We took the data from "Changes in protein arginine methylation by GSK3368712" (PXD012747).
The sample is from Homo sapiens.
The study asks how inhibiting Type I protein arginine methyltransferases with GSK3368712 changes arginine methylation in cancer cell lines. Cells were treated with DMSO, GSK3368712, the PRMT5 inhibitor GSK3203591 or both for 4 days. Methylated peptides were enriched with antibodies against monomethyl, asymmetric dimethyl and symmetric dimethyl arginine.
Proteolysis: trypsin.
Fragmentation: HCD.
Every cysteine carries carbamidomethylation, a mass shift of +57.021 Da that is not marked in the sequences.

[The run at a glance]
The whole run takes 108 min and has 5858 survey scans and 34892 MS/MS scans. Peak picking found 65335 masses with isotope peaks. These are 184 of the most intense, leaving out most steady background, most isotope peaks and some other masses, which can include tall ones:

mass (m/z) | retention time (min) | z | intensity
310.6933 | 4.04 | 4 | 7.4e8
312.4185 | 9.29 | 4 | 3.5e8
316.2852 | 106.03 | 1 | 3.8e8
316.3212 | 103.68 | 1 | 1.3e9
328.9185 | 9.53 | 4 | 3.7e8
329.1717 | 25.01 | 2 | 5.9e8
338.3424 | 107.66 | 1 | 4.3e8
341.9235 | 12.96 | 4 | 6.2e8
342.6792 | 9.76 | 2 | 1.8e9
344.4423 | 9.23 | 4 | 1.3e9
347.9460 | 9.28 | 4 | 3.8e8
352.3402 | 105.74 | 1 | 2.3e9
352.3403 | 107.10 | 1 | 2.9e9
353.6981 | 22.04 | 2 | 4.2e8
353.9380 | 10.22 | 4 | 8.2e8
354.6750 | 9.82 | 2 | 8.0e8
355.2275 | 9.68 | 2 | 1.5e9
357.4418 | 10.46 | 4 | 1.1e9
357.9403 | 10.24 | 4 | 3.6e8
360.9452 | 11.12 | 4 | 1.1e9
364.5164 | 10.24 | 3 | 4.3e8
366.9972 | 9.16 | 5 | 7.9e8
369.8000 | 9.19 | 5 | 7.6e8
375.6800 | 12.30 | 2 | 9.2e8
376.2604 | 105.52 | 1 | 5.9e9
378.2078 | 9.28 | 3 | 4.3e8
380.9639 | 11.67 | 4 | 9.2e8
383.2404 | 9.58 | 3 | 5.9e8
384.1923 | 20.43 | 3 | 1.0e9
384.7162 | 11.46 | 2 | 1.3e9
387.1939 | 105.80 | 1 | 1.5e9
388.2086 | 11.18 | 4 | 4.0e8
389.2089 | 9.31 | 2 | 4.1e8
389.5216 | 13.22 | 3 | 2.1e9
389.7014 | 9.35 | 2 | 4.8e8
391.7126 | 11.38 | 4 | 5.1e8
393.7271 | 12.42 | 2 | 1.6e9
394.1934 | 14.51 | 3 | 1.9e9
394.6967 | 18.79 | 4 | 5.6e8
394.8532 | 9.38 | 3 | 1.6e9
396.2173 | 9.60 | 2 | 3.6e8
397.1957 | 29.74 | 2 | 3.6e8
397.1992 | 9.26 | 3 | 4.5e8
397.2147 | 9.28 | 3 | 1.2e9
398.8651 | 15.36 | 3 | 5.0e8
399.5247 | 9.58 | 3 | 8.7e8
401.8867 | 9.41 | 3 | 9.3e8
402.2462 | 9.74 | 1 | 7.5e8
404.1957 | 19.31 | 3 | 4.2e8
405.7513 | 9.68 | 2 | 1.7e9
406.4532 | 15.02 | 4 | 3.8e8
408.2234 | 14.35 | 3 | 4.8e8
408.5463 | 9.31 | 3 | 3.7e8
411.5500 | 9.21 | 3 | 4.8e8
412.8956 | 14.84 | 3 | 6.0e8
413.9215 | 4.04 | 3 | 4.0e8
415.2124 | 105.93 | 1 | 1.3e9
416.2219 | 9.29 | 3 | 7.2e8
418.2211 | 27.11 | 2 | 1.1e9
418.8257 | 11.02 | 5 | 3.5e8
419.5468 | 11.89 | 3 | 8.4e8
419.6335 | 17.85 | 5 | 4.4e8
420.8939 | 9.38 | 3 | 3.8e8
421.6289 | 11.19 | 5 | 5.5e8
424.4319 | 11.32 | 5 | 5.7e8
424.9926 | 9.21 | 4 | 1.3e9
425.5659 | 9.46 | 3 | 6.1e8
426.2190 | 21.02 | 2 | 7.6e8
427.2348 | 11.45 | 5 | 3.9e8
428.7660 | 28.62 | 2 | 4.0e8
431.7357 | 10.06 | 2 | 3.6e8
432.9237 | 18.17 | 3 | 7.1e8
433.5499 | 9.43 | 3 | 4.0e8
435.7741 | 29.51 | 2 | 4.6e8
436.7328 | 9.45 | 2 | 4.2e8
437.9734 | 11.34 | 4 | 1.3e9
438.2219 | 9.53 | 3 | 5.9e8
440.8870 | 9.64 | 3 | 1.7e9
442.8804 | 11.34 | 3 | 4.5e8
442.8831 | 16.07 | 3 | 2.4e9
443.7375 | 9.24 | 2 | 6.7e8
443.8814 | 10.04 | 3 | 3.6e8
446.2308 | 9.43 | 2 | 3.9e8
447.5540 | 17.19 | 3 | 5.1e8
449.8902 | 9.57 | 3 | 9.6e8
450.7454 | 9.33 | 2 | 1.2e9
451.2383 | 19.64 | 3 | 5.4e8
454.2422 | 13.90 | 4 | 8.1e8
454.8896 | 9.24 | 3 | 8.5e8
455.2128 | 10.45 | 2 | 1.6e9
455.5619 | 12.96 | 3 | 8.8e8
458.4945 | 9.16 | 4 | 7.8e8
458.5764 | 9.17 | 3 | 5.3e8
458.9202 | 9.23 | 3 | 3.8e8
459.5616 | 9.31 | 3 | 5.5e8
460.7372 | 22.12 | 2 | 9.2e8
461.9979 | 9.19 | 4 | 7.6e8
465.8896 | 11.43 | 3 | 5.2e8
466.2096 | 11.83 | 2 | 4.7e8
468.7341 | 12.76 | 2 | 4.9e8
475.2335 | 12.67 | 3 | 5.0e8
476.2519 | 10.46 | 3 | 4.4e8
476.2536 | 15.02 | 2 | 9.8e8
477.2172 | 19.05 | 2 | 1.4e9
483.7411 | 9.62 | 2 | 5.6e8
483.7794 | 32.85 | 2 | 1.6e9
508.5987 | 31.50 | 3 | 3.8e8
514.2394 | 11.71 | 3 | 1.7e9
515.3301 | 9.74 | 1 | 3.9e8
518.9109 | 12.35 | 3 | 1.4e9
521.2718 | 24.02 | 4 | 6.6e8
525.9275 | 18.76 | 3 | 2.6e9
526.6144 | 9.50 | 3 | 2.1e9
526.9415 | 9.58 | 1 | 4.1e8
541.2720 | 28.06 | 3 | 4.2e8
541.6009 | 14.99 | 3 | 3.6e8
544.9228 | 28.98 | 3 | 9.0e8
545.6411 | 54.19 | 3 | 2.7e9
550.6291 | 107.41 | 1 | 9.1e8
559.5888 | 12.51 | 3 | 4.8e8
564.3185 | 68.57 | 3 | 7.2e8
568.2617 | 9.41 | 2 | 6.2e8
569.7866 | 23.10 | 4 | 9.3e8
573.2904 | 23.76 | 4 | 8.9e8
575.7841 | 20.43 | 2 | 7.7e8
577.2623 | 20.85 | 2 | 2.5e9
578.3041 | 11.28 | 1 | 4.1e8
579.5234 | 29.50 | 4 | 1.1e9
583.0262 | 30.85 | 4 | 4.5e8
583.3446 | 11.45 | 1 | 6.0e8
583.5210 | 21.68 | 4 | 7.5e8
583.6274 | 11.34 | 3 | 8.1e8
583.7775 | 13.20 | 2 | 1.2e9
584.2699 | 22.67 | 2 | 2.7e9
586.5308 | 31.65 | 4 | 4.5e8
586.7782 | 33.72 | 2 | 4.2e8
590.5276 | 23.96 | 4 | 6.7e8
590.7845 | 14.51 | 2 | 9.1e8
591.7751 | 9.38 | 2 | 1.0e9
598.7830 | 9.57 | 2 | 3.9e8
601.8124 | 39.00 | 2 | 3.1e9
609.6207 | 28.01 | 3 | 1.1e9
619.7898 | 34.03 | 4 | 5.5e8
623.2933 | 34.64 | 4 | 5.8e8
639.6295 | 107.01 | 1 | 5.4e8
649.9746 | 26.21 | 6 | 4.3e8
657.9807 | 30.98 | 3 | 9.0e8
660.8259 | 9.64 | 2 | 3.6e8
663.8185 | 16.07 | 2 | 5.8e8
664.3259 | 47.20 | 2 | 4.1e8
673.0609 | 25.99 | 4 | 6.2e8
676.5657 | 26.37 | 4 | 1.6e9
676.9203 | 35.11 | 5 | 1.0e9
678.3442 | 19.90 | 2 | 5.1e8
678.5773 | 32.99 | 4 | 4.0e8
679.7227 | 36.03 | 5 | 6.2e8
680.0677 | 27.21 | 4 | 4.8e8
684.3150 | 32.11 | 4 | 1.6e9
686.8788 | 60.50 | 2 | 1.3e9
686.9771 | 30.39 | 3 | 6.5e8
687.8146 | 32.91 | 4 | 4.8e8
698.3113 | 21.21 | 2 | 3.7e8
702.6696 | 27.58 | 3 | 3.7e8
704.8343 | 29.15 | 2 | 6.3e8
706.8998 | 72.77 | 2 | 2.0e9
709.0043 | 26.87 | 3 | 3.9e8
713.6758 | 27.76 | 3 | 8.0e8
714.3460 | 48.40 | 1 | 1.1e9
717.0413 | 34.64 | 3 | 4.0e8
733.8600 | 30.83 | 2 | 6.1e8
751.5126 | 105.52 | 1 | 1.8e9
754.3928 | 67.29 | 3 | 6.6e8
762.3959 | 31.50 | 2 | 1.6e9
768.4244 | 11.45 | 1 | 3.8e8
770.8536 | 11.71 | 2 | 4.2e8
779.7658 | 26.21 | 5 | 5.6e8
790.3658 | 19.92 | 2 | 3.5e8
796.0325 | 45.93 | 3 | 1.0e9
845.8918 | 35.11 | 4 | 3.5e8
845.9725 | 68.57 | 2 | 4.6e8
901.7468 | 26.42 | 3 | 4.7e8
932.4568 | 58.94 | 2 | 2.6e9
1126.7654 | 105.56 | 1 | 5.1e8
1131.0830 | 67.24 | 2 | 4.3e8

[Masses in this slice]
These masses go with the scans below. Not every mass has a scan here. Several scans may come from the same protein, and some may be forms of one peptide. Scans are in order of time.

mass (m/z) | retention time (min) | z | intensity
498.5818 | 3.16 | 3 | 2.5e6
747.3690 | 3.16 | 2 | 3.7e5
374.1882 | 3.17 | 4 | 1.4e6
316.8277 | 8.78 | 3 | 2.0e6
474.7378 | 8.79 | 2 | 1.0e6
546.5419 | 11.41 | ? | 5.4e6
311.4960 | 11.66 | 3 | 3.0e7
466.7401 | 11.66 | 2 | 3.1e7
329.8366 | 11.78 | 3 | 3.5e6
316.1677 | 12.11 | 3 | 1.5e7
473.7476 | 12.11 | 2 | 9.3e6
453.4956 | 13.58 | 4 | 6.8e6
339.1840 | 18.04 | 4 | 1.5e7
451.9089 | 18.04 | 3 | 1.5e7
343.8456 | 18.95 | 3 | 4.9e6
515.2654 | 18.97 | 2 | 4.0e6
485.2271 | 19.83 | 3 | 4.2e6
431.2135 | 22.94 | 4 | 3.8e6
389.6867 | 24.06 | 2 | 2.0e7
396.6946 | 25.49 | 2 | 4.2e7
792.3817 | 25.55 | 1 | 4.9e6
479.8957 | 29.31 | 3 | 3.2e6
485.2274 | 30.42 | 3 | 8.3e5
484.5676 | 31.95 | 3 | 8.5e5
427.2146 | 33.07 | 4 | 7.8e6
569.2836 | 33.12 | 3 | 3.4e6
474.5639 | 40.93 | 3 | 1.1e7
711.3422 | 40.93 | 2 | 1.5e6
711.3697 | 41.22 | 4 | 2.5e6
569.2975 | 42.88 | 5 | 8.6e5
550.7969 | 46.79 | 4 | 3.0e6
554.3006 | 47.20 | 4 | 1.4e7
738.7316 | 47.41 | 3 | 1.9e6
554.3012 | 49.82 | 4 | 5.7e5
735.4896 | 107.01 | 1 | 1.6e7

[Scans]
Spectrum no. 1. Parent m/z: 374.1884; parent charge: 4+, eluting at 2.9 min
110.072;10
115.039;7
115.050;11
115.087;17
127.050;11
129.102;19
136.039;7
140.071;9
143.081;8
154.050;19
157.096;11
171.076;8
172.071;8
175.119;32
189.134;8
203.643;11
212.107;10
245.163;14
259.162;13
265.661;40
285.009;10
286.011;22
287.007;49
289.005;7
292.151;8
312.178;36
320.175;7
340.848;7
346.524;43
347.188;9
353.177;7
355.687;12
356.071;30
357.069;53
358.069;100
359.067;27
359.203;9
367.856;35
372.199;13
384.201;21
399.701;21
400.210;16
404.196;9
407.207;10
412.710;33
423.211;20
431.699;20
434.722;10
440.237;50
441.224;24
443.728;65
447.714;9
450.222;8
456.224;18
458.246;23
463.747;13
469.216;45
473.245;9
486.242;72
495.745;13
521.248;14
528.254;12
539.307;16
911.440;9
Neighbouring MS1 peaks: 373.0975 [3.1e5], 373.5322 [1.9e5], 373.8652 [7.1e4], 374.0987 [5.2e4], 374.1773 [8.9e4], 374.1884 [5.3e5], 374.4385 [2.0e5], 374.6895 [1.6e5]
Explained peaks:
mz,ion
175.119,y1 +R
312.178,y2 +H
440.237,y3 +Q
539.307,y4 +V
355.687,y6++ +GN
384.201,y7++ +G
412.710,y8++ +G
911.440,y9 +S
456.224,y9++
372.199,b4
486.242,b5 +N
292.151,b6++ +P
423.211,y3-NH3
212.107,y3-NH3++
404.196,y8-NH3++
447.714,y9-NH3++
495.745,y10-H2O++
127.050,b2-H2O
469.216,b5-NH3
458.246,a5
172.071,int. GGG
110.072,Imm-H
Top candidate: GSR(me)GNPSGGGNVQHR
Probability correct: 0.99
Source protein: RNA-binding protein EWS (EWSR1, Q01844)

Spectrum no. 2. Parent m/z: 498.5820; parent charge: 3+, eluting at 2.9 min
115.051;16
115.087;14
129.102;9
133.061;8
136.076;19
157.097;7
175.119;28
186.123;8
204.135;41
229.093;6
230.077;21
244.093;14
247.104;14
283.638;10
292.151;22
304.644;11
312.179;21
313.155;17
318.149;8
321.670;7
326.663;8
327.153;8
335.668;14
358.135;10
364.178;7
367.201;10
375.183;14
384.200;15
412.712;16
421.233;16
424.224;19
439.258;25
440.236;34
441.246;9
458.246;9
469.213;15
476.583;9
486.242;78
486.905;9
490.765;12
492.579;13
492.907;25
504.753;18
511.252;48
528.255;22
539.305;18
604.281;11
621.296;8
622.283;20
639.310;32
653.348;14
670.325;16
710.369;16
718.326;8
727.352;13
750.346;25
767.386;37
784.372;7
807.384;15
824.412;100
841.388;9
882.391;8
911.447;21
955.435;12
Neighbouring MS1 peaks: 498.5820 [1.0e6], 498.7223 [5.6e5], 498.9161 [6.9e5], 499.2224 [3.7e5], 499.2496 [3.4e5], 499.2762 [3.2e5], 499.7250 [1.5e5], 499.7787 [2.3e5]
The same neutral mass as scan 1, in a different charge state and at about the same time. The peaks in common include that scan's b6++, y1, y2, y3, y4, y7++, y8++ and y9.
Explained peaks:
mz,ion
175.119,y1 +R
312.179,y2 +H
440.236,y3 +Q
539.305,y4 +V
653.348,y5 +N
710.369,y6 +G
767.386,y7 +G
384.200,y7++
824.412,y8 +G
412.712,y8++
911.447,y9 +S
504.753,y10++ +P
486.242,b5
292.151,b6++ +P
670.325,b7 +S
335.668,b7++
727.352,b8 +G
364.178,b8++
784.372,b9 +G
841.388,b10 +G
955.435,b11 +N
807.384,y8-NH3
469.213,b5-NH3
283.638,b6-NH3++
326.663,b7-H2O++
327.153,b7-NH3++
458.246,a5
492.579,prec-H2O+++
492.907,prec-NH3+++
229.093,int. GGN
Top candidate: GSR(me)GNPSGGGNVQHR
Probability correct: 0.99
Source protein: RNA-binding protein EWS (EWSR1, Q01844)
Probably mixed in: GGDQQSGYGK, 2+, precursor 498.72. Ions: b2 115.051, y2 204.135, b3 230.077, b4 358.135, y3 367.201, y5 511.252, y6 639.310, y8 882.391

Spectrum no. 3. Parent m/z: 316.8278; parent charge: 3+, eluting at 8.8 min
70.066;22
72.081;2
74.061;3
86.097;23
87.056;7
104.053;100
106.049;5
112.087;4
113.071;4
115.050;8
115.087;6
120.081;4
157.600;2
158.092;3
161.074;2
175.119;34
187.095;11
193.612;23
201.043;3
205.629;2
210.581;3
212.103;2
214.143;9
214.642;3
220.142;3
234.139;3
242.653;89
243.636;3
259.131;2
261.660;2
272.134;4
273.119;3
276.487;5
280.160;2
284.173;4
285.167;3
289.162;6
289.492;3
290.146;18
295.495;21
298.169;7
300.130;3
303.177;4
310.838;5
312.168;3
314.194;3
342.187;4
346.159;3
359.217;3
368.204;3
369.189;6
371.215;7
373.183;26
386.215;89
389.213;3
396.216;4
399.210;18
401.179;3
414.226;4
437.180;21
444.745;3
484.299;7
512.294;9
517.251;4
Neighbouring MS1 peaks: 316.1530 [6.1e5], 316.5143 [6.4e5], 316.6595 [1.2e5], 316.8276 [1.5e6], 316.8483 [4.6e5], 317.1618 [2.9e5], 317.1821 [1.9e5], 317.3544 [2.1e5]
Explained peaks:
mz,ion
175.119,y1 +R
290.146,y2 +D
437.180,y3 +M(ox)
115.050,b2 +GG
285.167,b3 +R(me)
342.187,b4 +G
399.210,b5 +G
512.294,b6 +L
158.092,y1-NH3
272.134,y2-H2O
273.119,y2-NH3
373.183,y3-CH4SO
210.581,y3-NH3++
87.056,a2
314.194,a4
371.215,a5
484.299,a6
295.495,prec-CH4SO+++
86.097,Imm-L/I
104.053,Imm-M
112.087,Imm-R-NH3
Top candidate: GGR(me)GGLM(ox)DR
Probability correct: 0.99
Source protein: RNA-binding protein EWS (EWSR1, Q01844)

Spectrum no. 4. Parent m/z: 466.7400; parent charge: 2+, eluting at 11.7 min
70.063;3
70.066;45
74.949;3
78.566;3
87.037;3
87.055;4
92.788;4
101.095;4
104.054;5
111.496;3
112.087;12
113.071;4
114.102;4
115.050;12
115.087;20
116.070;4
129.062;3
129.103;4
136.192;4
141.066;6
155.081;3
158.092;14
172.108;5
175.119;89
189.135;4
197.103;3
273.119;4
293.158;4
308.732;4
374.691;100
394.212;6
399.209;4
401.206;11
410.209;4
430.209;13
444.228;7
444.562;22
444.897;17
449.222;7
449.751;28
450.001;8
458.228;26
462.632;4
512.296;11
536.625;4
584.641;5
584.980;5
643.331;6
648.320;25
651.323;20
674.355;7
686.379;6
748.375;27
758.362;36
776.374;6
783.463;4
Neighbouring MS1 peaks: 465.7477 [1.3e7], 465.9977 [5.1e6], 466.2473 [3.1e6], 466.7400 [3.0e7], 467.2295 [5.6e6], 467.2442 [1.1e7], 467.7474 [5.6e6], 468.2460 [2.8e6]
Compared with scan 3, this peptide measures about 16.00 Da lighter. Shared peaks include that scan's b2, b5, b6 and y1.
Explained peaks:
mz,ion
175.119,y1 +R
648.320,y6
115.050,b2 +GG
399.209,b5 +R(me)GG
512.296,b6 +L
643.331,b7 +M
758.362,b8 +D
158.092,y1-NH3
273.119,y2-NH3
401.206,y7-NH3++
87.055,a2
458.228,prec-NH3++
104.054,Imm-M
112.087,Imm-R-NH3
Top candidate: GGR(me)GGLMDR
Probability correct: 0.98
Source protein: RNA-binding protein EWS (EWSR1, Q01844)

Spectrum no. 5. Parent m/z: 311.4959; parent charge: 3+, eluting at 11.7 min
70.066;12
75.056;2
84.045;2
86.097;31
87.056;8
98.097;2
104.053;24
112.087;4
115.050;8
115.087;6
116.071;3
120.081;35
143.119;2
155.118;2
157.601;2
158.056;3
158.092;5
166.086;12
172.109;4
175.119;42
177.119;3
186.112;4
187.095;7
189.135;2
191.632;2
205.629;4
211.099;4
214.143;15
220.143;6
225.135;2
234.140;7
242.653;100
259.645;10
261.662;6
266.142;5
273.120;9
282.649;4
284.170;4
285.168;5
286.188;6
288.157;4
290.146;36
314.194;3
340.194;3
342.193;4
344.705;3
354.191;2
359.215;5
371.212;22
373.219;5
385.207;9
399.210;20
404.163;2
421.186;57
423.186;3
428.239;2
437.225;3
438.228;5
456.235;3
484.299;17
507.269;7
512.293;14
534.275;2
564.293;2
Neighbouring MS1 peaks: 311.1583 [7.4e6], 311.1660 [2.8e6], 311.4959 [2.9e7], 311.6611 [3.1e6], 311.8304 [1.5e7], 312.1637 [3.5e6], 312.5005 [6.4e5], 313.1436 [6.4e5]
Same neutral mass as scan 4, at another charge and at about the same time. Recurring here: that scan's b2, b5, b6 and y1.
Explained peaks:
mz,ion
175.119,y1 +R
290.146,y2 +D
421.186,y3 +M
211.099,y3++
534.275,y4 +L
438.228,y8++
115.050,b2 +GG
285.168,b3 +R(me)
342.193,b4 +G
399.210,b5 +G
512.293,b6 +L
158.092,y1-NH3
273.120,y2-NH3
404.163,y3-NH3
87.056,a2
314.194,a4
371.212,a5
484.299,a6
86.097,Imm-L/I
104.053,Imm-M
112.087,Imm-R-NH3
Top candidate: GGR(me)GGLMDR
Probability correct: 0.99
Source protein: RNA-binding protein EWS (EWSR1, Q01844)

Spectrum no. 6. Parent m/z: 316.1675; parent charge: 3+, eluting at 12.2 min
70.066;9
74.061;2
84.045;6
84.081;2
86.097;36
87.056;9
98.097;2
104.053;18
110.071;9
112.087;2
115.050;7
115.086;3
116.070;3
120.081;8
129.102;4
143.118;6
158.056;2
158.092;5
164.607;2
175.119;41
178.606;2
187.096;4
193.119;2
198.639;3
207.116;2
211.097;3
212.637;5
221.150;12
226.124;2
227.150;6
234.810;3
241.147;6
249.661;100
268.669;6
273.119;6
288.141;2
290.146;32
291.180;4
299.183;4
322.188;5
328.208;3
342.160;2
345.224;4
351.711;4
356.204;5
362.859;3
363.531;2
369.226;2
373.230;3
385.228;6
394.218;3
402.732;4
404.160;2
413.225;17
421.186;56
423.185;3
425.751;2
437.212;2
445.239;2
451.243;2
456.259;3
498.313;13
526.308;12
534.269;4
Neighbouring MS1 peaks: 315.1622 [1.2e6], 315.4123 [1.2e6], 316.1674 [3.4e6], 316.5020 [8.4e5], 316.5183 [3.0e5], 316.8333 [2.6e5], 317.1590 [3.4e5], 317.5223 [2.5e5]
Compared with scan 5, the neutral mass is about 14.01 Da heavier. Recurring here: scan 5's b2, y1, y2, y3, y3++ and y4. Shifted by that mass, divided by the ion's charge: that scan's b3 to 299.183, b4 to 356.204, b5 to 413.225, b6 to 526.308, y8++ to 445.239.
Explained peaks:
mz,ion
175.119,y1 +R
290.146,y2 +D
421.186,y3 +M
211.097,y3++
534.269,y4 +L
445.239,y8++
115.050,b2 +GG
299.183,b3 +R(me2)
356.204,b4 +G
178.606,b4++
413.225,b5 +G
207.116,b5++
526.308,b6 +L
158.092,y1-NH3
273.119,y2-NH3
404.160,y3-NH3
87.056,a2
328.208,a4
385.228,a5
498.313,a6
86.097,Imm-L/I
104.053,Imm-M
112.087,Imm-R-NH3
Top candidate: GGR(me2)GGLMDR
Probability correct: 0.90
Source protein: RNA-binding protein EWS (EWSR1, Q01844)

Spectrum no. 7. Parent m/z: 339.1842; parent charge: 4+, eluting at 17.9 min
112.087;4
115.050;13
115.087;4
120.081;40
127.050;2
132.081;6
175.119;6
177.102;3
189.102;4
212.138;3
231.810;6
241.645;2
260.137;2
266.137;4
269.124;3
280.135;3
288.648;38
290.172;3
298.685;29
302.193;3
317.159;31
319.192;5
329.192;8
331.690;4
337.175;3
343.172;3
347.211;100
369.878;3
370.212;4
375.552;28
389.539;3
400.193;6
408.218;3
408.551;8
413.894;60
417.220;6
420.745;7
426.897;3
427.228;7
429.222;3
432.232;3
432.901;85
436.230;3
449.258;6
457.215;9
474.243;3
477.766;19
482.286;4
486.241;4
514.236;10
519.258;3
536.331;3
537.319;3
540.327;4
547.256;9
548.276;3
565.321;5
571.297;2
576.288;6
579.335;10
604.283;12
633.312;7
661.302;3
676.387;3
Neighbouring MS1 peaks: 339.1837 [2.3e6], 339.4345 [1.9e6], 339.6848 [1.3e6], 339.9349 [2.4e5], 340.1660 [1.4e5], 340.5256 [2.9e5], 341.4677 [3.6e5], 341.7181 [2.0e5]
Explained peaks:
mz,ion
175.119,y1 +R
329.192,y3 +GP
298.685,y5++ +PR(me)
347.211,y6++ +P
231.810,y6+++
420.745,y7++ +F
449.258,y8++ +G
477.766,y9++ +G
375.552,y10+++ +R(me)
413.894,y11+++ +D
432.901,y12+++ +G
115.050,b2 +GG
400.193,b4 +DR(me)
457.215,b5 +G
514.236,b6 +G
661.302,b7 +F
482.286,y4-NH3
241.645,y4-NH3++
579.335,y5-NH3
290.172,y5-NH3++
676.387,y6-NH3
429.222,a5
486.241,a6
633.312,a7
343.172,int. GDR(me)
432.232,int. R(me)GGF
112.087,Imm-R-NH3
120.081,Imm-F
Top candidate: GGDR(me)GGFPPR(me)GPR
Probability correct: 0.90
Source protein: RNA-binding protein EWS (EWSR1, Q01844)

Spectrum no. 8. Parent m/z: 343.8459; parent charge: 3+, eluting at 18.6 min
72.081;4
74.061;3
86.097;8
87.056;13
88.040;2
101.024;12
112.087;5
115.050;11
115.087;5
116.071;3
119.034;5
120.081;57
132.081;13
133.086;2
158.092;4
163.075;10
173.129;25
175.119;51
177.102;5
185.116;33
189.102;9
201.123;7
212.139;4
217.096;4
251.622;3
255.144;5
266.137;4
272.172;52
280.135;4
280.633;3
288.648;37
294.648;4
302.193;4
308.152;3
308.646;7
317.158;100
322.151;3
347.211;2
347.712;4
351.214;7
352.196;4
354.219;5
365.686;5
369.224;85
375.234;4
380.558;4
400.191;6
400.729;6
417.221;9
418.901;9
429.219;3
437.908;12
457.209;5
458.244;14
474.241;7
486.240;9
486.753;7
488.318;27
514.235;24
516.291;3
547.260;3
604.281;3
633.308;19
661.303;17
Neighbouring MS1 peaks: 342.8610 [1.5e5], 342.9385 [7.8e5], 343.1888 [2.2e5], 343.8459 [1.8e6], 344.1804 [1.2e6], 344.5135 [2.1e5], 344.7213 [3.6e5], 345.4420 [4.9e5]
Against scan 7, the neutral mass is about 324.19 Da lighter. The peaks in common include that scan's b2, b4, b5, b6, b7 and y1. Shifted by that mass, divided by the ion's charge: scan 7's y6++ to 185.116 (y3++ here).
Explained peaks:
mz,ion
175.119,y1 +R
272.172,y2 +P
369.224,y3 +P
185.116,y3++
516.291,y4 +F
400.729,y7++ +R(me)GG
458.244,y8++ +D
486.753,y9++ +G
115.050,b2 +GG
400.191,b4 +DR(me)
457.209,b5 +G
514.235,b6 +G
661.303,b7 +F
158.092,y1-NH3
255.144,y2-NH3
351.214,y3-H2O
352.196,y3-NH3
322.151,b7-H2O++
87.056,a2
429.219,a5
486.240,a6
633.308,a7
88.040,Imm-D
112.087,Imm-R-NH3
120.081,Imm-F
Top candidate: GGDR(me)GGFPPR
Probability correct: 0.99
Source protein: RNA-binding protein EWS (EWSR1, Q01844)

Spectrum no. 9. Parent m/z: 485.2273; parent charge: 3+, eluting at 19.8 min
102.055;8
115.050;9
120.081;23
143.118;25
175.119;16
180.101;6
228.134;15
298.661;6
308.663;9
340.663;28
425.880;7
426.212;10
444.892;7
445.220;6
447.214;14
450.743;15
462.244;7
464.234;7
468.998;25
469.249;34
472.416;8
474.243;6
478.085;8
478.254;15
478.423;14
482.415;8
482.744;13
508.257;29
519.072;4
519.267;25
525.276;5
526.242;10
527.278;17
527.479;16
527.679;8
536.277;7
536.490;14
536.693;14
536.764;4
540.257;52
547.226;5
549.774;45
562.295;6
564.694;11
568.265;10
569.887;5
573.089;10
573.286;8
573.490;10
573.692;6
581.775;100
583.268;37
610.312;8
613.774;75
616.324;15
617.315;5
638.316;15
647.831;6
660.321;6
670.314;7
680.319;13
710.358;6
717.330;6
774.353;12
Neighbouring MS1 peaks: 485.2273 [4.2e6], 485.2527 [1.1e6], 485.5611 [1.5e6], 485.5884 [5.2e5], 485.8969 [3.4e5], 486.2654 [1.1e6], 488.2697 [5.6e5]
Explained peaks:
mz,ion
175.119,y1 +R
526.242,y4 +GM(ox)F
583.268,y5 +G
680.319,y6 +P
340.663,y6++
482.744,y9++ +R(me)GG
540.257,y10++ +D
613.774,y11++ +M(ox)
670.314,y12++ +L
447.214,y12+++
115.050,b2 +GG
228.134,b3 +L
660.321,b6 +M(ox)DR(me)
717.330,b7 +G
774.353,b8 +G
462.244,y4-CH4SO
519.267,y5-CH4SO
616.324,y6-CH4SO
308.663,y6-CH4SO++
450.743,y9-CH4SO++
508.257,y10-CH4SO++
581.775,y11-CH4SO++
638.316,y12-CH4SO++
710.358,b8-CH4SO
120.081,Imm-F
Top candidate: GGLM(ox)DR(me)GGPGGM(ox)FR
Probability correct: 0.99
Source protein: RNA-binding protein EWS (EWSR1, Q01844)

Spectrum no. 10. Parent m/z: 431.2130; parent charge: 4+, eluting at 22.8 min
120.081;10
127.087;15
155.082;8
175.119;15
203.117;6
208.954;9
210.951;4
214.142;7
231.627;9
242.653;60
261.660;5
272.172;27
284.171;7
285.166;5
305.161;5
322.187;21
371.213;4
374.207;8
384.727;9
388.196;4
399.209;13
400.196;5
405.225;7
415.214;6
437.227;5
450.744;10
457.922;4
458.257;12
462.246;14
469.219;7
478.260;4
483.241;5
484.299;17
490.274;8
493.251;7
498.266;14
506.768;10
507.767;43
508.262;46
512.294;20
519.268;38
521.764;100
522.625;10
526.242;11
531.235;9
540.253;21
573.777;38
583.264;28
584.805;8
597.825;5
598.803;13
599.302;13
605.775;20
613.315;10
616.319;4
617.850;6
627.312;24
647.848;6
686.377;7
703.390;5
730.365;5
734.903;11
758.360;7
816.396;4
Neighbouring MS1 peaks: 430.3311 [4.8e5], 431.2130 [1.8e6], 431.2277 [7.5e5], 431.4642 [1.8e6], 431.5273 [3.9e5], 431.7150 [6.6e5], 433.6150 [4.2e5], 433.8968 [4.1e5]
Relative to scan 9, this peptide measures about 268.16 Da heavier. Shared peaks include that scan's y1, y4, y5 and y10++.
Explained peaks:
mz,ion
175.119,y1 +R
322.187,y2 +F
469.219,y3 +M(ox)
526.242,y4 +G
583.264,y5 +G
540.253,y10++
605.775,y11++ +M
285.166,b3 +GGR(me)
399.209,b5 +GG
512.294,b6 +L
758.360,b8 +MD
493.251,b10++ +R(me)G
521.764,b11++ +G
598.803,b13++ +PG
627.312,b14++ +G
305.161,y2-NH3
405.225,y3-CH4SO
462.246,y4-CH4SO
519.268,y5-CH4SO
616.319,y6-CH4SO
573.777,y11-CH4SO++
371.213,a5
484.299,a6
730.365,a8
415.214,prec-CH4SO++++
400.196,int. DR(me)GG
120.081,Imm-F
599.302,b13++ isotope
Top candidate: GGR(me)GGLMDR(me)GGPGGM(ox)FR
Probability correct: 0.85
Source protein: RNA-binding protein EWS (EWSR1, Q01844)

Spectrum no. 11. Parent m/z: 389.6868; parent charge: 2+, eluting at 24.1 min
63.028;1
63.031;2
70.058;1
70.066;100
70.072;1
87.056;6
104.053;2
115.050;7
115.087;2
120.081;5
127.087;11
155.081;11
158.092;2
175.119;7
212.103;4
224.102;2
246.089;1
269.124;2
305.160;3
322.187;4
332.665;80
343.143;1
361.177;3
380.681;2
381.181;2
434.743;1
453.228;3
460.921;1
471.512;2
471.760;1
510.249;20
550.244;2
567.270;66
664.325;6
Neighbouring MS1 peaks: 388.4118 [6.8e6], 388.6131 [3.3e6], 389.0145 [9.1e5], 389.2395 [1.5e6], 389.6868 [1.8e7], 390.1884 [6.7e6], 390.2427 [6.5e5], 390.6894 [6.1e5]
Compared with scan 9, the neutral mass is about 675.30 Da lighter. The peaks in common include scan 9's b2 and y1. Moved by the same mass, divided by the ion's charge: scan 9's y12++ to 332.665 (y6++ here).
Explained peaks:
mz,ion
175.119,y1 +R
322.187,y2 +F
453.228,y3 +M
510.249,y4 +G
567.270,y5 +G
664.325,y6 +P
332.665,y6++
361.177,y7++ +G
115.050,b2 +GG
212.103,b3 +P
269.124,b4 +G
158.092,y1-NH3
305.160,y2-NH3
550.244,y5-NH3
87.056,a2
380.681,prec-H2O++
127.087,int. GP-CO
155.081,int. GP
246.089,int. GGM
343.143,int. PGGM
70.066,Imm-P
104.053,Imm-M
120.081,Imm-F
Top candidate: GGPGGMFR
Probability correct: 0.99
Source protein: RNA-binding protein EWS (EWSR1, Q01844)

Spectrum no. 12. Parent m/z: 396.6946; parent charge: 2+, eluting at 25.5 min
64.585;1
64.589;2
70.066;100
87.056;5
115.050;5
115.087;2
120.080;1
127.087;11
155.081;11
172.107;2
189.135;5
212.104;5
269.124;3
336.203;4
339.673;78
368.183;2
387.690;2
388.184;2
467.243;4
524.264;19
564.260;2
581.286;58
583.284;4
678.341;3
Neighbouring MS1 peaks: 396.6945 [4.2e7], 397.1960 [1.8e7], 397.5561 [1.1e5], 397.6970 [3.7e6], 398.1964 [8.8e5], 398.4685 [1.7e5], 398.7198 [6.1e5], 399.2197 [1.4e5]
Compared with scan 11, the neutral mass is about 14.02 Da heavier. Shared peaks include that scan's b2, b3 and b4. Moved by the same mass: that scan's y1 to 189.135, y2 to 336.203, y3 to 467.243, y4 to 524.264, y5 to 581.286.
Explained peaks:
mz,ion
189.135,y1 +R(me)
336.203,y2 +F
467.243,y3 +M
524.264,y4 +G
581.286,y5 +G
678.341,y6 +P
339.673,y6++
368.183,y7++ +G
115.050,b2 +GG
212.104,b3 +P
269.124,b4 +G
172.107,y1-NH3
564.260,y5-NH3
87.056,a2
387.690,prec-H2O++
388.184,prec-NH3++
127.087,int. GP-CO
155.081,int. GP
70.066,Imm-P
120.080,Imm-F
Top candidate: GGPGGMFR(me)
Probability correct: 0.99
Source protein: RNA-binding protein EWS (EWSR1, Q01844)

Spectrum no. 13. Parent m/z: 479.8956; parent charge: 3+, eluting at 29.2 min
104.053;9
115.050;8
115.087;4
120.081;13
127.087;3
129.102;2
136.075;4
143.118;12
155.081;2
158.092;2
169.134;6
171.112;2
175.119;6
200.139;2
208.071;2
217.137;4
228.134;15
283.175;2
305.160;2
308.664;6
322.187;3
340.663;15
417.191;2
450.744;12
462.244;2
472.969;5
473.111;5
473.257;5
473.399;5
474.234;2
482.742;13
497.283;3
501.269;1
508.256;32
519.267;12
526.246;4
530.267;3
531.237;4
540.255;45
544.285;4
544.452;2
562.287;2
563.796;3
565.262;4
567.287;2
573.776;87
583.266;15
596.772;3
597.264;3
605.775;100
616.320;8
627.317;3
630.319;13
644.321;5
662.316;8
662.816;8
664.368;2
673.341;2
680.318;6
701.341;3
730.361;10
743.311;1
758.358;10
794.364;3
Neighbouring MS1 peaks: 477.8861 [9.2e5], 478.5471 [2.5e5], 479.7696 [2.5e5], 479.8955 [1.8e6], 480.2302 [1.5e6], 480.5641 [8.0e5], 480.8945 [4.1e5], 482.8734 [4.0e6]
Against scan 9, this peptide measures about 16.00 Da lighter. Recurring here: scan 9's b3, y1, y4, y5, y6, y6++, y9++ and y10++. Moved by the same mass, divided by the ion's charge: scan 9's b6 to 644.321, b7 to 701.341, b8 to 758.358, y11++ to 605.775, y12++ to 662.316.
Explained peaks:
mz,ion
175.119,y1 +R
322.187,y2 +F
526.246,y4 +GM(ox)
583.266,y5 +G
680.318,y6 +P
340.663,y6++
794.364,y8 +GG
482.742,y9++ +R(me)
540.255,y10++ +D
605.775,y11++ +M
662.316,y12++ +L
115.050,b2 +GG
228.134,b3 +L
644.321,b6 +MDR(me)
701.341,b7 +G
758.358,b8 +G
158.092,y1-NH3
305.160,y2-NH3
462.244,y4-CH4SO
519.267,y5-CH4SO
308.664,y6-CH4SO++
450.744,y9-CH4SO++
474.234,y9-NH3++
508.256,y10-CH4SO++
573.776,y11-CH4SO++
596.772,y11-H2O++
597.264,y11-NH3++
630.319,y12-CH4SO++
200.139,a3
616.320,a6
673.341,a7
730.361,a8
127.087,int. GP-CO
143.118,int. GL-CO
155.081,int. GP
171.112,int. GL
417.191,int. MDR(me)
104.053,Imm-M
120.081,Imm-F
662.816,y12++ isotope
Top candidate: GGLMDR(me)GGPGGM(ox)FR
Probability correct: 0.99
Source protein: RNA-binding protein EWS (EWSR1, Q01844)

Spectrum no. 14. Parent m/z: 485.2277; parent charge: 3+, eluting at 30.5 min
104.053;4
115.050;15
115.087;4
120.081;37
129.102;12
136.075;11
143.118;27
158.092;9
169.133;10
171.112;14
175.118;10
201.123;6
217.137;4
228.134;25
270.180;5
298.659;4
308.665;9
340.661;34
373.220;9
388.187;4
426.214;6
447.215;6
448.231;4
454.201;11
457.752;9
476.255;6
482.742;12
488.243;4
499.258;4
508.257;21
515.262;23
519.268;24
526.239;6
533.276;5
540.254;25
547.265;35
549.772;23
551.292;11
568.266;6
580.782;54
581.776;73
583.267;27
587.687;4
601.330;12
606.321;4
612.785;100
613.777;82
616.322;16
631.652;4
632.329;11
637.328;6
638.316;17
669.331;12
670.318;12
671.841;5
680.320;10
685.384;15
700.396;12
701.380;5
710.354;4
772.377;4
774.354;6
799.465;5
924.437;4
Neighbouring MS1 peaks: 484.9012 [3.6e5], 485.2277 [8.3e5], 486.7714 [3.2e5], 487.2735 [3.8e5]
Same precursor as scan 9, but 11 min later. Shared peaks include that scan's y5, y6, y6++, y9++, y10++, y11++, y12++ and y12+++.
Explained peaks:
mz,ion
175.118,y1 +R
526.239,y4 +GM(ox)F
583.267,y5 +G
680.320,y6 +P
340.661,y6++
482.742,y9++ +R(me)GG
540.254,y10++ +D
613.777,y11++ +M(ox)
670.318,y12++ +L
447.215,y12+++
115.050,b2 +GG
228.134,b3 +L
774.354,b8
158.092,y1-NH3
519.268,y5-CH4SO
616.322,y6-CH4SO
308.665,y6-CH4SO++
508.257,y10-CH4SO++
581.776,y11-CH4SO++
638.316,y12-CH4SO++
710.354,b8-CH4SO
104.053,Imm-M
120.081,Imm-F
Top candidate: GGLM(ox)DR(me)GGPGGM(ox)FR
Probability correct: 0.99
Source protein: RNA-binding protein EWS (EWSR1, Q01844)

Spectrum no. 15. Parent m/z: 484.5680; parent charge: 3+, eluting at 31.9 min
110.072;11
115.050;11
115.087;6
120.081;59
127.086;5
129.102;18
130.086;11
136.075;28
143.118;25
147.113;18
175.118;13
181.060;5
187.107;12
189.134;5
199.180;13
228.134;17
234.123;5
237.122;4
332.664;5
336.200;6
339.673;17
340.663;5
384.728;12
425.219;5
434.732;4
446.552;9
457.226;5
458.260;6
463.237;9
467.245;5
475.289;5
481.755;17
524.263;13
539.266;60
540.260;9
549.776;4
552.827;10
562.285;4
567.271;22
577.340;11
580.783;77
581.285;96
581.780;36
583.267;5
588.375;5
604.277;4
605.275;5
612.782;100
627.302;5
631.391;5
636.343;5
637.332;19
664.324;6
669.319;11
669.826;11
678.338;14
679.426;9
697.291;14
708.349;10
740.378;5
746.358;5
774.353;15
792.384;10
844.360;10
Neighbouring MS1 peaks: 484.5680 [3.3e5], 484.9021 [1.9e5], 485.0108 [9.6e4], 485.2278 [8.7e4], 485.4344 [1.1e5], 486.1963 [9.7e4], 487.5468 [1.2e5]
Relative to scan 9, this peptide measures about 1.98 Da lighter. Recurring here: that scan's b2, b3 and b8. Moved by the same mass, divided by the ion's charge: that scan's y4 to 524.263, y5 to 581.285, y6 to 678.338, y6++ to 339.673, y9++ to 481.755.
Explained peaks:
mz,ion
189.134,y1 +R(me)
336.200,y2 +F
467.245,y3 +M
234.123,y3++
524.263,y4 +G
581.285,y5 +G
678.338,y6 +P
339.673,y6++
792.384,y8 +GG
481.755,y9++ +R(me)
539.266,y10++ +D
612.782,y11++ +M(ox)
669.319,y12++ +L
446.552,y12+++
115.050,b2 +GG
228.134,b3 +L
774.353,b8
580.783,y11-CH4SO++
604.277,y11-NH3++
746.358,a8
463.237,prec-CH4SO+++
120.081,Imm-F
669.826,y12++ isotope
Top candidate: GGLM(ox)DR(me)GGPGGMFR(me)
Probability correct: 0.90
Source protein: RNA-binding protein EWS (EWSR1, Q01844)

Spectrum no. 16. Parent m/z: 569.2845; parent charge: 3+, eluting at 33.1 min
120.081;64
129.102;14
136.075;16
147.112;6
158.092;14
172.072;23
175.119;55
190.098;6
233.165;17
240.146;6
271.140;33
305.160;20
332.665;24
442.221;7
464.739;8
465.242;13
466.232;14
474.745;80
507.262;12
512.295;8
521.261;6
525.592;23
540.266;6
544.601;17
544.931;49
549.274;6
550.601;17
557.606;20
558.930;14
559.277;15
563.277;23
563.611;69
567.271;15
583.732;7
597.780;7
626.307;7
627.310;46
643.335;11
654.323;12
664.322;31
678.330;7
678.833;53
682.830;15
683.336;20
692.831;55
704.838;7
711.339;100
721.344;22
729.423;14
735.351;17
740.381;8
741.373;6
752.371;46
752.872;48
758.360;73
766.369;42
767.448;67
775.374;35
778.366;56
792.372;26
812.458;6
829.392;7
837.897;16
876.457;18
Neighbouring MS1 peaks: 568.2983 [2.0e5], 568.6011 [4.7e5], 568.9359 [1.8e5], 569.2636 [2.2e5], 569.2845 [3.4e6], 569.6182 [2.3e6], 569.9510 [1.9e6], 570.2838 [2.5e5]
Relative to scan 10, the neutral mass is about 15.99 Da lighter. The peaks in common include that scan's b6, b8, b14++ and y1. Moved by the same mass, divided by the ion's charge: that scan's y5 to 567.271, y11++ to 597.780.
Explained peaks:
mz,ion
175.119,y1 +R
567.271,y5
664.322,y6 +P
332.665,y6++
721.344,y7 +G
778.366,y8 +G
474.745,y9++ +R(me)
597.780,y11++ +MD
654.323,y12++ +L
682.830,y13++ +G
711.339,y14++ +G
512.295,b6
643.335,b7 +M
758.360,b8 +D
464.739,b9++ +R(me)
627.310,b14++
692.831,b15++ +M
766.369,b16++ +F
158.092,y1-NH3
305.160,y2-NH3
466.232,y9-NH3++
626.307,b7-NH3
563.277,prec-H2O+++
563.611,prec-NH3+++
120.081,Imm-F
683.336,y13++ isotope
Top candidate: GGR(me)GGLMDR(me)GGPGGMFR
Probability correct: 0.85
Source protein: RNA-binding protein EWS (EWSR1, Q01844)

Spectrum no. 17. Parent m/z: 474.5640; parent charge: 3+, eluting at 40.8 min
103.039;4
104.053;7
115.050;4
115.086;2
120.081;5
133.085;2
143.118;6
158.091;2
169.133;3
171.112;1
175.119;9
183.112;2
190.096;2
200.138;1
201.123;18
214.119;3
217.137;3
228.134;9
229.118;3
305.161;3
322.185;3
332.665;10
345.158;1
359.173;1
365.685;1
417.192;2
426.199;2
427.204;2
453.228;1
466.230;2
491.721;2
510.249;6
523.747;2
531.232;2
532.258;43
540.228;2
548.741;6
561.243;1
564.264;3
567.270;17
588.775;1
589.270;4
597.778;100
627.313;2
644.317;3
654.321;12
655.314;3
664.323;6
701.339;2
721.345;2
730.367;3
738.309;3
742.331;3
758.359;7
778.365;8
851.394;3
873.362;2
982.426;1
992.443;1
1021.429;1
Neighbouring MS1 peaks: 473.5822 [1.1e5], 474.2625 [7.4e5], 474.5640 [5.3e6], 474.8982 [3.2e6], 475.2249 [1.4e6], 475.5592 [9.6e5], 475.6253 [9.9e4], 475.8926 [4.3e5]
Relative to scan 13, the neutral mass is about 15.99 Da lighter. The peaks in common include scan 13's b2, b3, b6, b7, b8, y1 and y2. Shifted by that mass, divided by the ion's charge: scan 13's y4 to 510.249, y5 to 567.270, y6 to 664.323, y6++ to 332.665, y8 to 778.365.
Explained peaks:
mz,ion
175.119,y1 +R
322.185,y2 +F
453.228,y3 +M
510.249,y4 +G
567.270,y5 +G
664.323,y6 +P
332.665,y6++
721.345,y7 +G
778.365,y8 +G
532.258,y10++ +DR(me)
597.778,y11++ +M
654.321,y12++ +L
115.050,b2 +GG
228.134,b3 +L
359.173,b4 +M
644.317,b6 +DR(me)
701.339,b7 +G
758.359,b8 +G
158.091,y1-NH3
305.161,y2-NH3
466.230,y9-NH3++
523.747,y10-NH3++
588.775,y11-H2O++
589.270,y11-NH3++
200.138,a3
730.367,a8
143.118,int. GL-CO
171.112,int. GL
417.192,int. MDR(me)
104.053,Imm-M
120.081,Imm-F
Top candidate: GGLMDR(me)GGPGGMFR
Probability correct: 0.99
Source protein: RNA-binding protein EWS (EWSR1, Q01844)

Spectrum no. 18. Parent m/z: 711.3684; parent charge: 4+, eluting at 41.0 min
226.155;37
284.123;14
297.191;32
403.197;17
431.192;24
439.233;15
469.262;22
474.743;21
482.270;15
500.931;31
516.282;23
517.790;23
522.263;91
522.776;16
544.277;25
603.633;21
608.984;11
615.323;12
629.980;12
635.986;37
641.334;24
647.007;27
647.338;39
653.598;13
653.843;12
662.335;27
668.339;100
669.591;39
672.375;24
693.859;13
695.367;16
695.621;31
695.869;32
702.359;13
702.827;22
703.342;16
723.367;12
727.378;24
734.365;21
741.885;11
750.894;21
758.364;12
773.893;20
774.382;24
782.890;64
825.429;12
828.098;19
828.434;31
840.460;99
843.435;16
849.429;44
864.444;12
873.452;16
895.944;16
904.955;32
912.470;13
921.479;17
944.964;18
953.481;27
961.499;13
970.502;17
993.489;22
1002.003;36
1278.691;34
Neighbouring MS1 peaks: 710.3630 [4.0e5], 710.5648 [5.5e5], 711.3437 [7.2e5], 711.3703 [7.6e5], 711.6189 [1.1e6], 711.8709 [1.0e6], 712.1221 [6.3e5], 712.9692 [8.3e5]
Explained peaks:
mz,ion
522.776,y10++
734.365,y15++
782.890,y16++ +P
522.263,y16+++
904.955,y18++ +PF
603.633,y18+++
953.481,y19++ +P
635.986,y19+++
1002.003,y20++ +P
668.339,y20+++
849.429,y25+++
297.191,b3 +APK
727.378,b7
840.460,b8 +L
469.262,b9++ +P
517.790,b10++ +P
1278.691,b12 +PF
750.894,y16-CH4SO++
773.893,y16-H2O++
774.382,y16-NH3++
895.944,y18-H2O++
921.479,y19-CH4SO++
944.964,y19-NH3++
993.489,y20-NH3++
695.367,prec-CH4SO++++
226.155,int. PK
284.123,int. PEG
431.192,int. PEGF
439.233,int. PPPF
544.277,int. PEGFL
641.334,int. PEGFLP
695.621,prec-CH4SO++++ isotope
695.869,prec-CH4SO++++ 2nd isotope
Top candidate: APKPEGFLPPPFPPPGGDR(me2)GRGGPGGM(ox)R
Probability correct: 0.15
Other possibilities: APKPEGFLPPPFPPPGGDRGR(me2)GGPGGM(ox)R, 0.15
These differ only in where the modification sits.
Source protein: RNA-binding protein EWS (EWSR1, Q01844), if the peptide is right

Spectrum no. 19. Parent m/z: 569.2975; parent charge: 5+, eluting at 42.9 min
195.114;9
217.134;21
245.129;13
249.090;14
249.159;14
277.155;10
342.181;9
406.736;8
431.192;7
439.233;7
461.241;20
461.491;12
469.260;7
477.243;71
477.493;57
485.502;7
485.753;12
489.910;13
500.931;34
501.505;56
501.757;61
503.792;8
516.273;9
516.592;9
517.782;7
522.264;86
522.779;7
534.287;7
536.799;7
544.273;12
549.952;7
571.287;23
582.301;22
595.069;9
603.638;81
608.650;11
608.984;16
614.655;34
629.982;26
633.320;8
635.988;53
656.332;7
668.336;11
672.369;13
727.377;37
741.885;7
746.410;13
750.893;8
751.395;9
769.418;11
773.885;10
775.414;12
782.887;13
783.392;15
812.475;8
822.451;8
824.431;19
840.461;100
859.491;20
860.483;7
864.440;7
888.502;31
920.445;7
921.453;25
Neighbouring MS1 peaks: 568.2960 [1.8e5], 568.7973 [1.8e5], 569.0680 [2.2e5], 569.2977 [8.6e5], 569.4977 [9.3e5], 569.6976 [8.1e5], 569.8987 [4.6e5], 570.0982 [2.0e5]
Explained peaks:
mz,ion
522.779,y10++
489.910,y15+++
782.887,y16++ +P
522.264,y16+++
571.287,y17+++ +F
603.638,y18+++ +P
635.988,y19+++ +P
668.336,y20+++ +P
727.377,b7
840.461,b8 +L
469.260,b9++ +P
517.782,b10++ +P
750.893,y16-CH4SO++
773.885,y16-H2O++
822.451,b8-H2O
342.181,int. PPF
431.192,int. PEGF
439.233,int. PPPF
544.273,int. PEGFL
751.395,y16-CH4SO++ isotope
783.392,y16++ isotope
Top candidate: APKPEGFLPPPFPPPGGDR(me2)GRGGPGGM(ox)R
Probability correct: 0.15
Other possibilities: APKPEGFLPPPFPPPGGDRGR(me2)GGPGGM(ox)R, 0.15
These differ only in where the modification sits.
Source protein: RNA-binding protein EWS (EWSR1, Q01844), if the peptide is right

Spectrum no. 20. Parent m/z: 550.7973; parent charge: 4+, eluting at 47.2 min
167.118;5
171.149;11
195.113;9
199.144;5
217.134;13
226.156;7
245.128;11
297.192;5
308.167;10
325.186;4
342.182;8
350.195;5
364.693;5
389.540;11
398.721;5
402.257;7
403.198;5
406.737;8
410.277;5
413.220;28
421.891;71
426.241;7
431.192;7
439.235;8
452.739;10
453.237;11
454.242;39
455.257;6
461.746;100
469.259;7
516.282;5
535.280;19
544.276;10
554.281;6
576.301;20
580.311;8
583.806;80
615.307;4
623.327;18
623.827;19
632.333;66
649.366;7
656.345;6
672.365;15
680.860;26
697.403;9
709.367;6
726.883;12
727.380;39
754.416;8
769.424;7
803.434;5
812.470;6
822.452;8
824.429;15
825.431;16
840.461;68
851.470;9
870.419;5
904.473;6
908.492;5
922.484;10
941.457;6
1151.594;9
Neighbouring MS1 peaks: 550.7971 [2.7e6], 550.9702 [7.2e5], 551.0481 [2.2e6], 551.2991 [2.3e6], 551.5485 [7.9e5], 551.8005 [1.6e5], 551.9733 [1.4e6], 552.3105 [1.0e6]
Explained peaks:
mz,ion
402.257,y3 +R(me)GR
364.693,y7++
825.431,y8 +P
413.220,y8++
922.484,y9 +P
461.746,y9++
308.167,y9+++
535.280,y10++ +F
583.806,y11++ +P
389.540,y11+++
632.333,y12++ +P
421.891,y12+++
680.860,y13++ +P
454.242,y13+++
297.192,b3 +APK
580.311,b6 +PEG
727.380,b7 +F
840.461,b8 +L
469.259,b9++ +P
904.473,y9-H2O
452.739,y9-H2O++
453.237,y9-NH3++
623.327,y12-H2O++
709.367,b7-H2O
822.452,b8-H2O
812.470,a8
167.118,int. PP-CO
195.113,int. PP
217.134,int. PF-CO
226.156,int. PK
245.128,int. PF
342.182,int. PPF
431.192,int. PEGF
439.235,int. PPPF
544.276,int. PEGFL
656.345,int. PKPEGF
623.827,y12-H2O++ isotope
Top candidate: APKPEGFLPPPFPPPGGDR(me)GR
Probability correct: 0.90
Other possibilities: APKPEGFLPPPFPPPGGDRGR(me), 0.10
These differ only in where the modification sits.
Source protein: RNA-binding protein EWS (EWSR1, Q01844)

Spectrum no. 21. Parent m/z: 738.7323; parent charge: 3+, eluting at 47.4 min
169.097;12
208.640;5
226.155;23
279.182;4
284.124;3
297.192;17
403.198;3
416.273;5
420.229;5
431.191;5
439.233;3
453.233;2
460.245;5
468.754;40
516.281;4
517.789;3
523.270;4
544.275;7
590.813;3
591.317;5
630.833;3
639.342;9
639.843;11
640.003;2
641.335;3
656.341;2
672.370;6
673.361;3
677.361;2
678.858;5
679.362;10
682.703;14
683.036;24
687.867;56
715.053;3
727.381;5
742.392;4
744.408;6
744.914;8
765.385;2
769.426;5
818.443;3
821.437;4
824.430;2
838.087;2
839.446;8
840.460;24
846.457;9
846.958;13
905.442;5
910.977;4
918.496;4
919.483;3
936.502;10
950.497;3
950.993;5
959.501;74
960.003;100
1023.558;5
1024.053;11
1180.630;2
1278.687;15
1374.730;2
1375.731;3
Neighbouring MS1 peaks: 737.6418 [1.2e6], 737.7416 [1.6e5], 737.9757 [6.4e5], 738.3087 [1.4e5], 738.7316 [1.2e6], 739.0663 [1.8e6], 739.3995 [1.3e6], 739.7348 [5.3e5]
Relative to scan 20, the neutral mass is about 14.01 Da heavier. Recurring here: that scan's b3, b7 and b8. Moved by the same mass, divided by the ion's charge: that scan's y3 to 416.273, y8 to 839.446, y8++ to 420.229, y9 to 936.502, y9++ to 468.754.
Explained peaks:
mz,ion
416.273,y3 +R(me)GR(me)
208.640,y3++
742.392,y7
839.446,y8 +P
420.229,y8++
936.502,y9 +P
468.754,y9++
1180.630,y11 +PF
590.813,y11++
639.342,y12++ +P
1374.730,y13 +P
687.867,y13++
744.408,y14++ +L
846.457,y16++ +GF
910.977,y17++ +E
959.501,y18++ +P
640.003,y18+++
1023.558,y19++ +K
682.703,y19+++
715.053,y20+++ +P
169.097,b2 +AP
297.192,b3 +K
727.381,b7
840.460,b8 +L
517.789,b10++ +PP
1278.687,b12 +PF
639.843,b12++
1375.731,b13 +P
821.437,y8-H2O
918.496,y9-H2O
919.483,y9-NH3
460.245,y9-NH3++
678.858,y13-H2O++
950.497,y18-H2O++
950.993,y18-NH3++
279.182,b3-H2O
679.362,b13-H2O++
226.155,int. PK
284.124,int. PEG
431.191,int. PEGF
439.233,int. PPPF
544.275,int. PEGFL
656.341,int. PKPEGF
591.317,y11++ isotope
683.036,y19+++ isotope
744.914,y14++ isotope
846.958,y16++ isotope
960.003,y18++ isotope
1024.053,y19++ isotope
Top candidate: APKPEGFLPPPFPPPGGDR(me)GR(me)
Probability correct: 0.90
Source protein: RNA-binding protein EWS (EWSR1, Q01844)

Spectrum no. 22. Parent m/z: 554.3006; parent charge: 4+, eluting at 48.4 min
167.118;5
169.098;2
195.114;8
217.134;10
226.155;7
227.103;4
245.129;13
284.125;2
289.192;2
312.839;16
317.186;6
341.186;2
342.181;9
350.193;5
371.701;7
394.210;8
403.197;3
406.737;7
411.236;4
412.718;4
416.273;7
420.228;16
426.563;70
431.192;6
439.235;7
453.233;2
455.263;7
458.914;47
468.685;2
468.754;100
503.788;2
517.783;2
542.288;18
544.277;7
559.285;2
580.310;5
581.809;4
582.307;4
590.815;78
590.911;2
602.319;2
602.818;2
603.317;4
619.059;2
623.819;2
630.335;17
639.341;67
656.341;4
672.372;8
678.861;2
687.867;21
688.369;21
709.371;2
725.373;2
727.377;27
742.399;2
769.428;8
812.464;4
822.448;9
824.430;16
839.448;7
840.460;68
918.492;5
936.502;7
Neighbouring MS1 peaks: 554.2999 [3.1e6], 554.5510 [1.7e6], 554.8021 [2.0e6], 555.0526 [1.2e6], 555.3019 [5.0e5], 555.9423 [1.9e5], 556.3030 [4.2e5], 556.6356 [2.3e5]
The same neutral mass as scan 21, in a different charge state. Recurring here: that scan's y7, y8, y8++, y9, y9++, y11++, y12++ and y13++.
Explained peaks:
mz,ion
416.273,y3 +R(me)GR(me)
742.399,y7
371.701,y7++
839.448,y8 +P
420.228,y8++
936.502,y9 +P
468.754,y9++
312.839,y9+++
542.288,y10++ +F
590.815,y11++ +P
394.210,y11+++
639.341,y12++ +P
426.563,y12+++
687.867,y13++ +P
458.914,y13+++
169.098,b2 +AP
580.310,b6
727.377,b7 +F
840.460,b8 +L
517.783,b10++ +PP
688.369,b13++ +PFP
725.373,y7-NH3
918.492,y9-H2O
581.809,y11-H2O++
582.307,y11-NH3++
630.335,y12-H2O++
678.861,y13-H2O++
709.371,b7-H2O
822.448,b8-H2O
812.464,a8
167.118,int. PP-CO
195.114,int. PP
217.134,int. PF-CO
226.155,int. PK
227.103,int. PE
245.129,int. PF
284.125,int. PEG
342.181,int. PPF
431.192,int. PEGF
439.235,int. PPPF
455.263,int. FLPP
544.277,int. PEGFL
656.341,int. PKPEGF
Top candidate: APKPEGFLPPPFPPPGGDR(me)GR(me)
Probability correct: 0.85
Source protein: RNA-binding protein EWS (EWSR1, Q01844)

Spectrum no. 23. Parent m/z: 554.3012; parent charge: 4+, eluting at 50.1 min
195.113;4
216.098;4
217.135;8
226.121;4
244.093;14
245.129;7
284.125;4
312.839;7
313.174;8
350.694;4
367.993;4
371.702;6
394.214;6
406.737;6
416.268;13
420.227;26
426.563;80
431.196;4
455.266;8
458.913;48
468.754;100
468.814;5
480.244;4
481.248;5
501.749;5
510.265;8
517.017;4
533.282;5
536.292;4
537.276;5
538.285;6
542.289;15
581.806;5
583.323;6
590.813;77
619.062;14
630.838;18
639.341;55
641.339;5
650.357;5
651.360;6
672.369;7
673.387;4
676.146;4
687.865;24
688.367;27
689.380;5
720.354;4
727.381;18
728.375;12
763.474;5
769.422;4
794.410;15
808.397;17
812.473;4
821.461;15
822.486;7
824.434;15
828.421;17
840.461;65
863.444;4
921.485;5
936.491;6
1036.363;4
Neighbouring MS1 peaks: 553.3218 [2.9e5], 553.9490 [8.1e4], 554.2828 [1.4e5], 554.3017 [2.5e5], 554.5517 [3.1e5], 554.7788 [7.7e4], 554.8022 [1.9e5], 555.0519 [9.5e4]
Explained peaks:
mz,ion
416.268,y3 +R(me2)GR
371.702,y7++
420.227,y8++ +P
936.491,y9 +P
468.754,y9++
312.839,y9+++
542.289,y10++ +F
590.813,y11++ +P
394.214,y11+++
639.341,y12++ +P
426.563,y12+++
687.865,y13++ +P
458.913,y13+++
727.381,b7
840.461,b8 +L
688.367,b13++
533.282,y10-H2O++
581.806,y11-H2O++
630.838,b12-H2O++
195.113,int. PP
217.135,int. PF-CO
245.129,int. PF
284.125,int. PEG
455.266,int. FLPP
313.174,y9+++ isotope
Top candidate: APKPEGFLPPPFPPPGGDR(me2)GR
Probability correct: 0.35
Source protein: RNA-binding protein EWS (EWSR1, Q01844), if the peptide is right

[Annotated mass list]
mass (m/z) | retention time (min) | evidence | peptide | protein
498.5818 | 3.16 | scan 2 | GSR(me)GNPSGGGNVQHR | EWSR1
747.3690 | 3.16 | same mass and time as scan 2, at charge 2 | GSR(me)GNPSGGGNVQHR | EWSR1
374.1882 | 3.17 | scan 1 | GSR(me)GNPSGGGNVQHR | EWSR1
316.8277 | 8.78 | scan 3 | GGR(me)GGLM(ox)DR | EWSR1
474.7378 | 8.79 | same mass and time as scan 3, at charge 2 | GGR(me)GGLM(ox)DR | EWSR1
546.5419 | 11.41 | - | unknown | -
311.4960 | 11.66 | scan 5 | GGR(me)GGLMDR | EWSR1
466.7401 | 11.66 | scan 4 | GGR(me)GGLMDR | EWSR1
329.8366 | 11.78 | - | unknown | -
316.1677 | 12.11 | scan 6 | GGR(me2)GGLMDR | EWSR1
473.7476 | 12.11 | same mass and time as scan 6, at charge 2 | GGR(me2)GGLMDR | EWSR1
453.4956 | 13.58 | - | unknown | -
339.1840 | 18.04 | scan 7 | GGDR(me)GGFPPR(me)GPR | EWSR1
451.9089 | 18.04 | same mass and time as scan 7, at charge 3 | GGDR(me)GGFPPR(me)GPR | EWSR1
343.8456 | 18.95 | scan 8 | GGDR(me)GGFPPR | EWSR1
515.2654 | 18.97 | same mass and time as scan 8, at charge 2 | GGDR(me)GGFPPR | EWSR1
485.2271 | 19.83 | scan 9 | GGLM(ox)DR(me)GGPGGM(ox)FR | EWSR1
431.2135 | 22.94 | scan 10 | GGR(me)GGLMDR(me)GGPGGM(ox)FR | EWSR1
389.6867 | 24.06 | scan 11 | GGPGGMFR | EWSR1
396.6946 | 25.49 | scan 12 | GGPGGMFR(me) | EWSR1
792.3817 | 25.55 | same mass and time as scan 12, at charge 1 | GGPGGMFR(me) | EWSR1
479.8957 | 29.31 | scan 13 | GGLMDR(me)GGPGGM(ox)FR | EWSR1
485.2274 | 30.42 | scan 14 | GGLM(ox)DR(me)GGPGGM(ox)FR | EWSR1
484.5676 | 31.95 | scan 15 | GGLM(ox)DR(me)GGPGGMFR(me) | EWSR1
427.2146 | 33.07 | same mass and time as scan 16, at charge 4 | GGR(me)GGLMDR(me)GGPGGMFR | EWSR1
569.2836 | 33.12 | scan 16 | GGR(me)GGLMDR(me)GGPGGMFR | EWSR1
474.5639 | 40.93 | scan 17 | GGLMDR(me)GGPGGMFR | EWSR1
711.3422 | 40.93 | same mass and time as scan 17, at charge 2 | GGLMDR(me)GGPGGMFR | EWSR1
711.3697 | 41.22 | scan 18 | APKPEGFLPPPFPPPGGDR(me2)GRGGPGGM(ox)R (only a guess) | EWSR1, if the peptide is right
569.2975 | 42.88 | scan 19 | APKPEGFLPPPFPPPGGDR(me2)GRGGPGGM(ox)R (only a guess) | EWSR1, if the peptide is right
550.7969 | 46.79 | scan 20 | APKPEGFLPPPFPPPGGDR(me)GR (site uncertain) | EWSR1
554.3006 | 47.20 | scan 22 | APKPEGFLPPPFPPPGGDR(me)GR(me) | EWSR1
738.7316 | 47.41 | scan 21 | APKPEGFLPPPFPPPGGDR(me)GR(me) | EWSR1
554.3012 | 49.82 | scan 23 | APKPEGFLPPPFPPPGGDR(me2)GR (only a guess) | EWSR1, if the peptide is right
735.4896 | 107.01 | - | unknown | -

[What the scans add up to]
- Scans 1, 2, 3, 4, 5, 6, 7, 8, 9, 10, 11, 12, 13, 14, 15, 16, 17, 20, 21 and 22: 8 peptides of RNA-binding protein EWS (EWSR1, Q01844). These scans cover residues 491-518, 545-565 and 573-589 of its 656 residues. Scans 18, 19 and 23 may belong here too.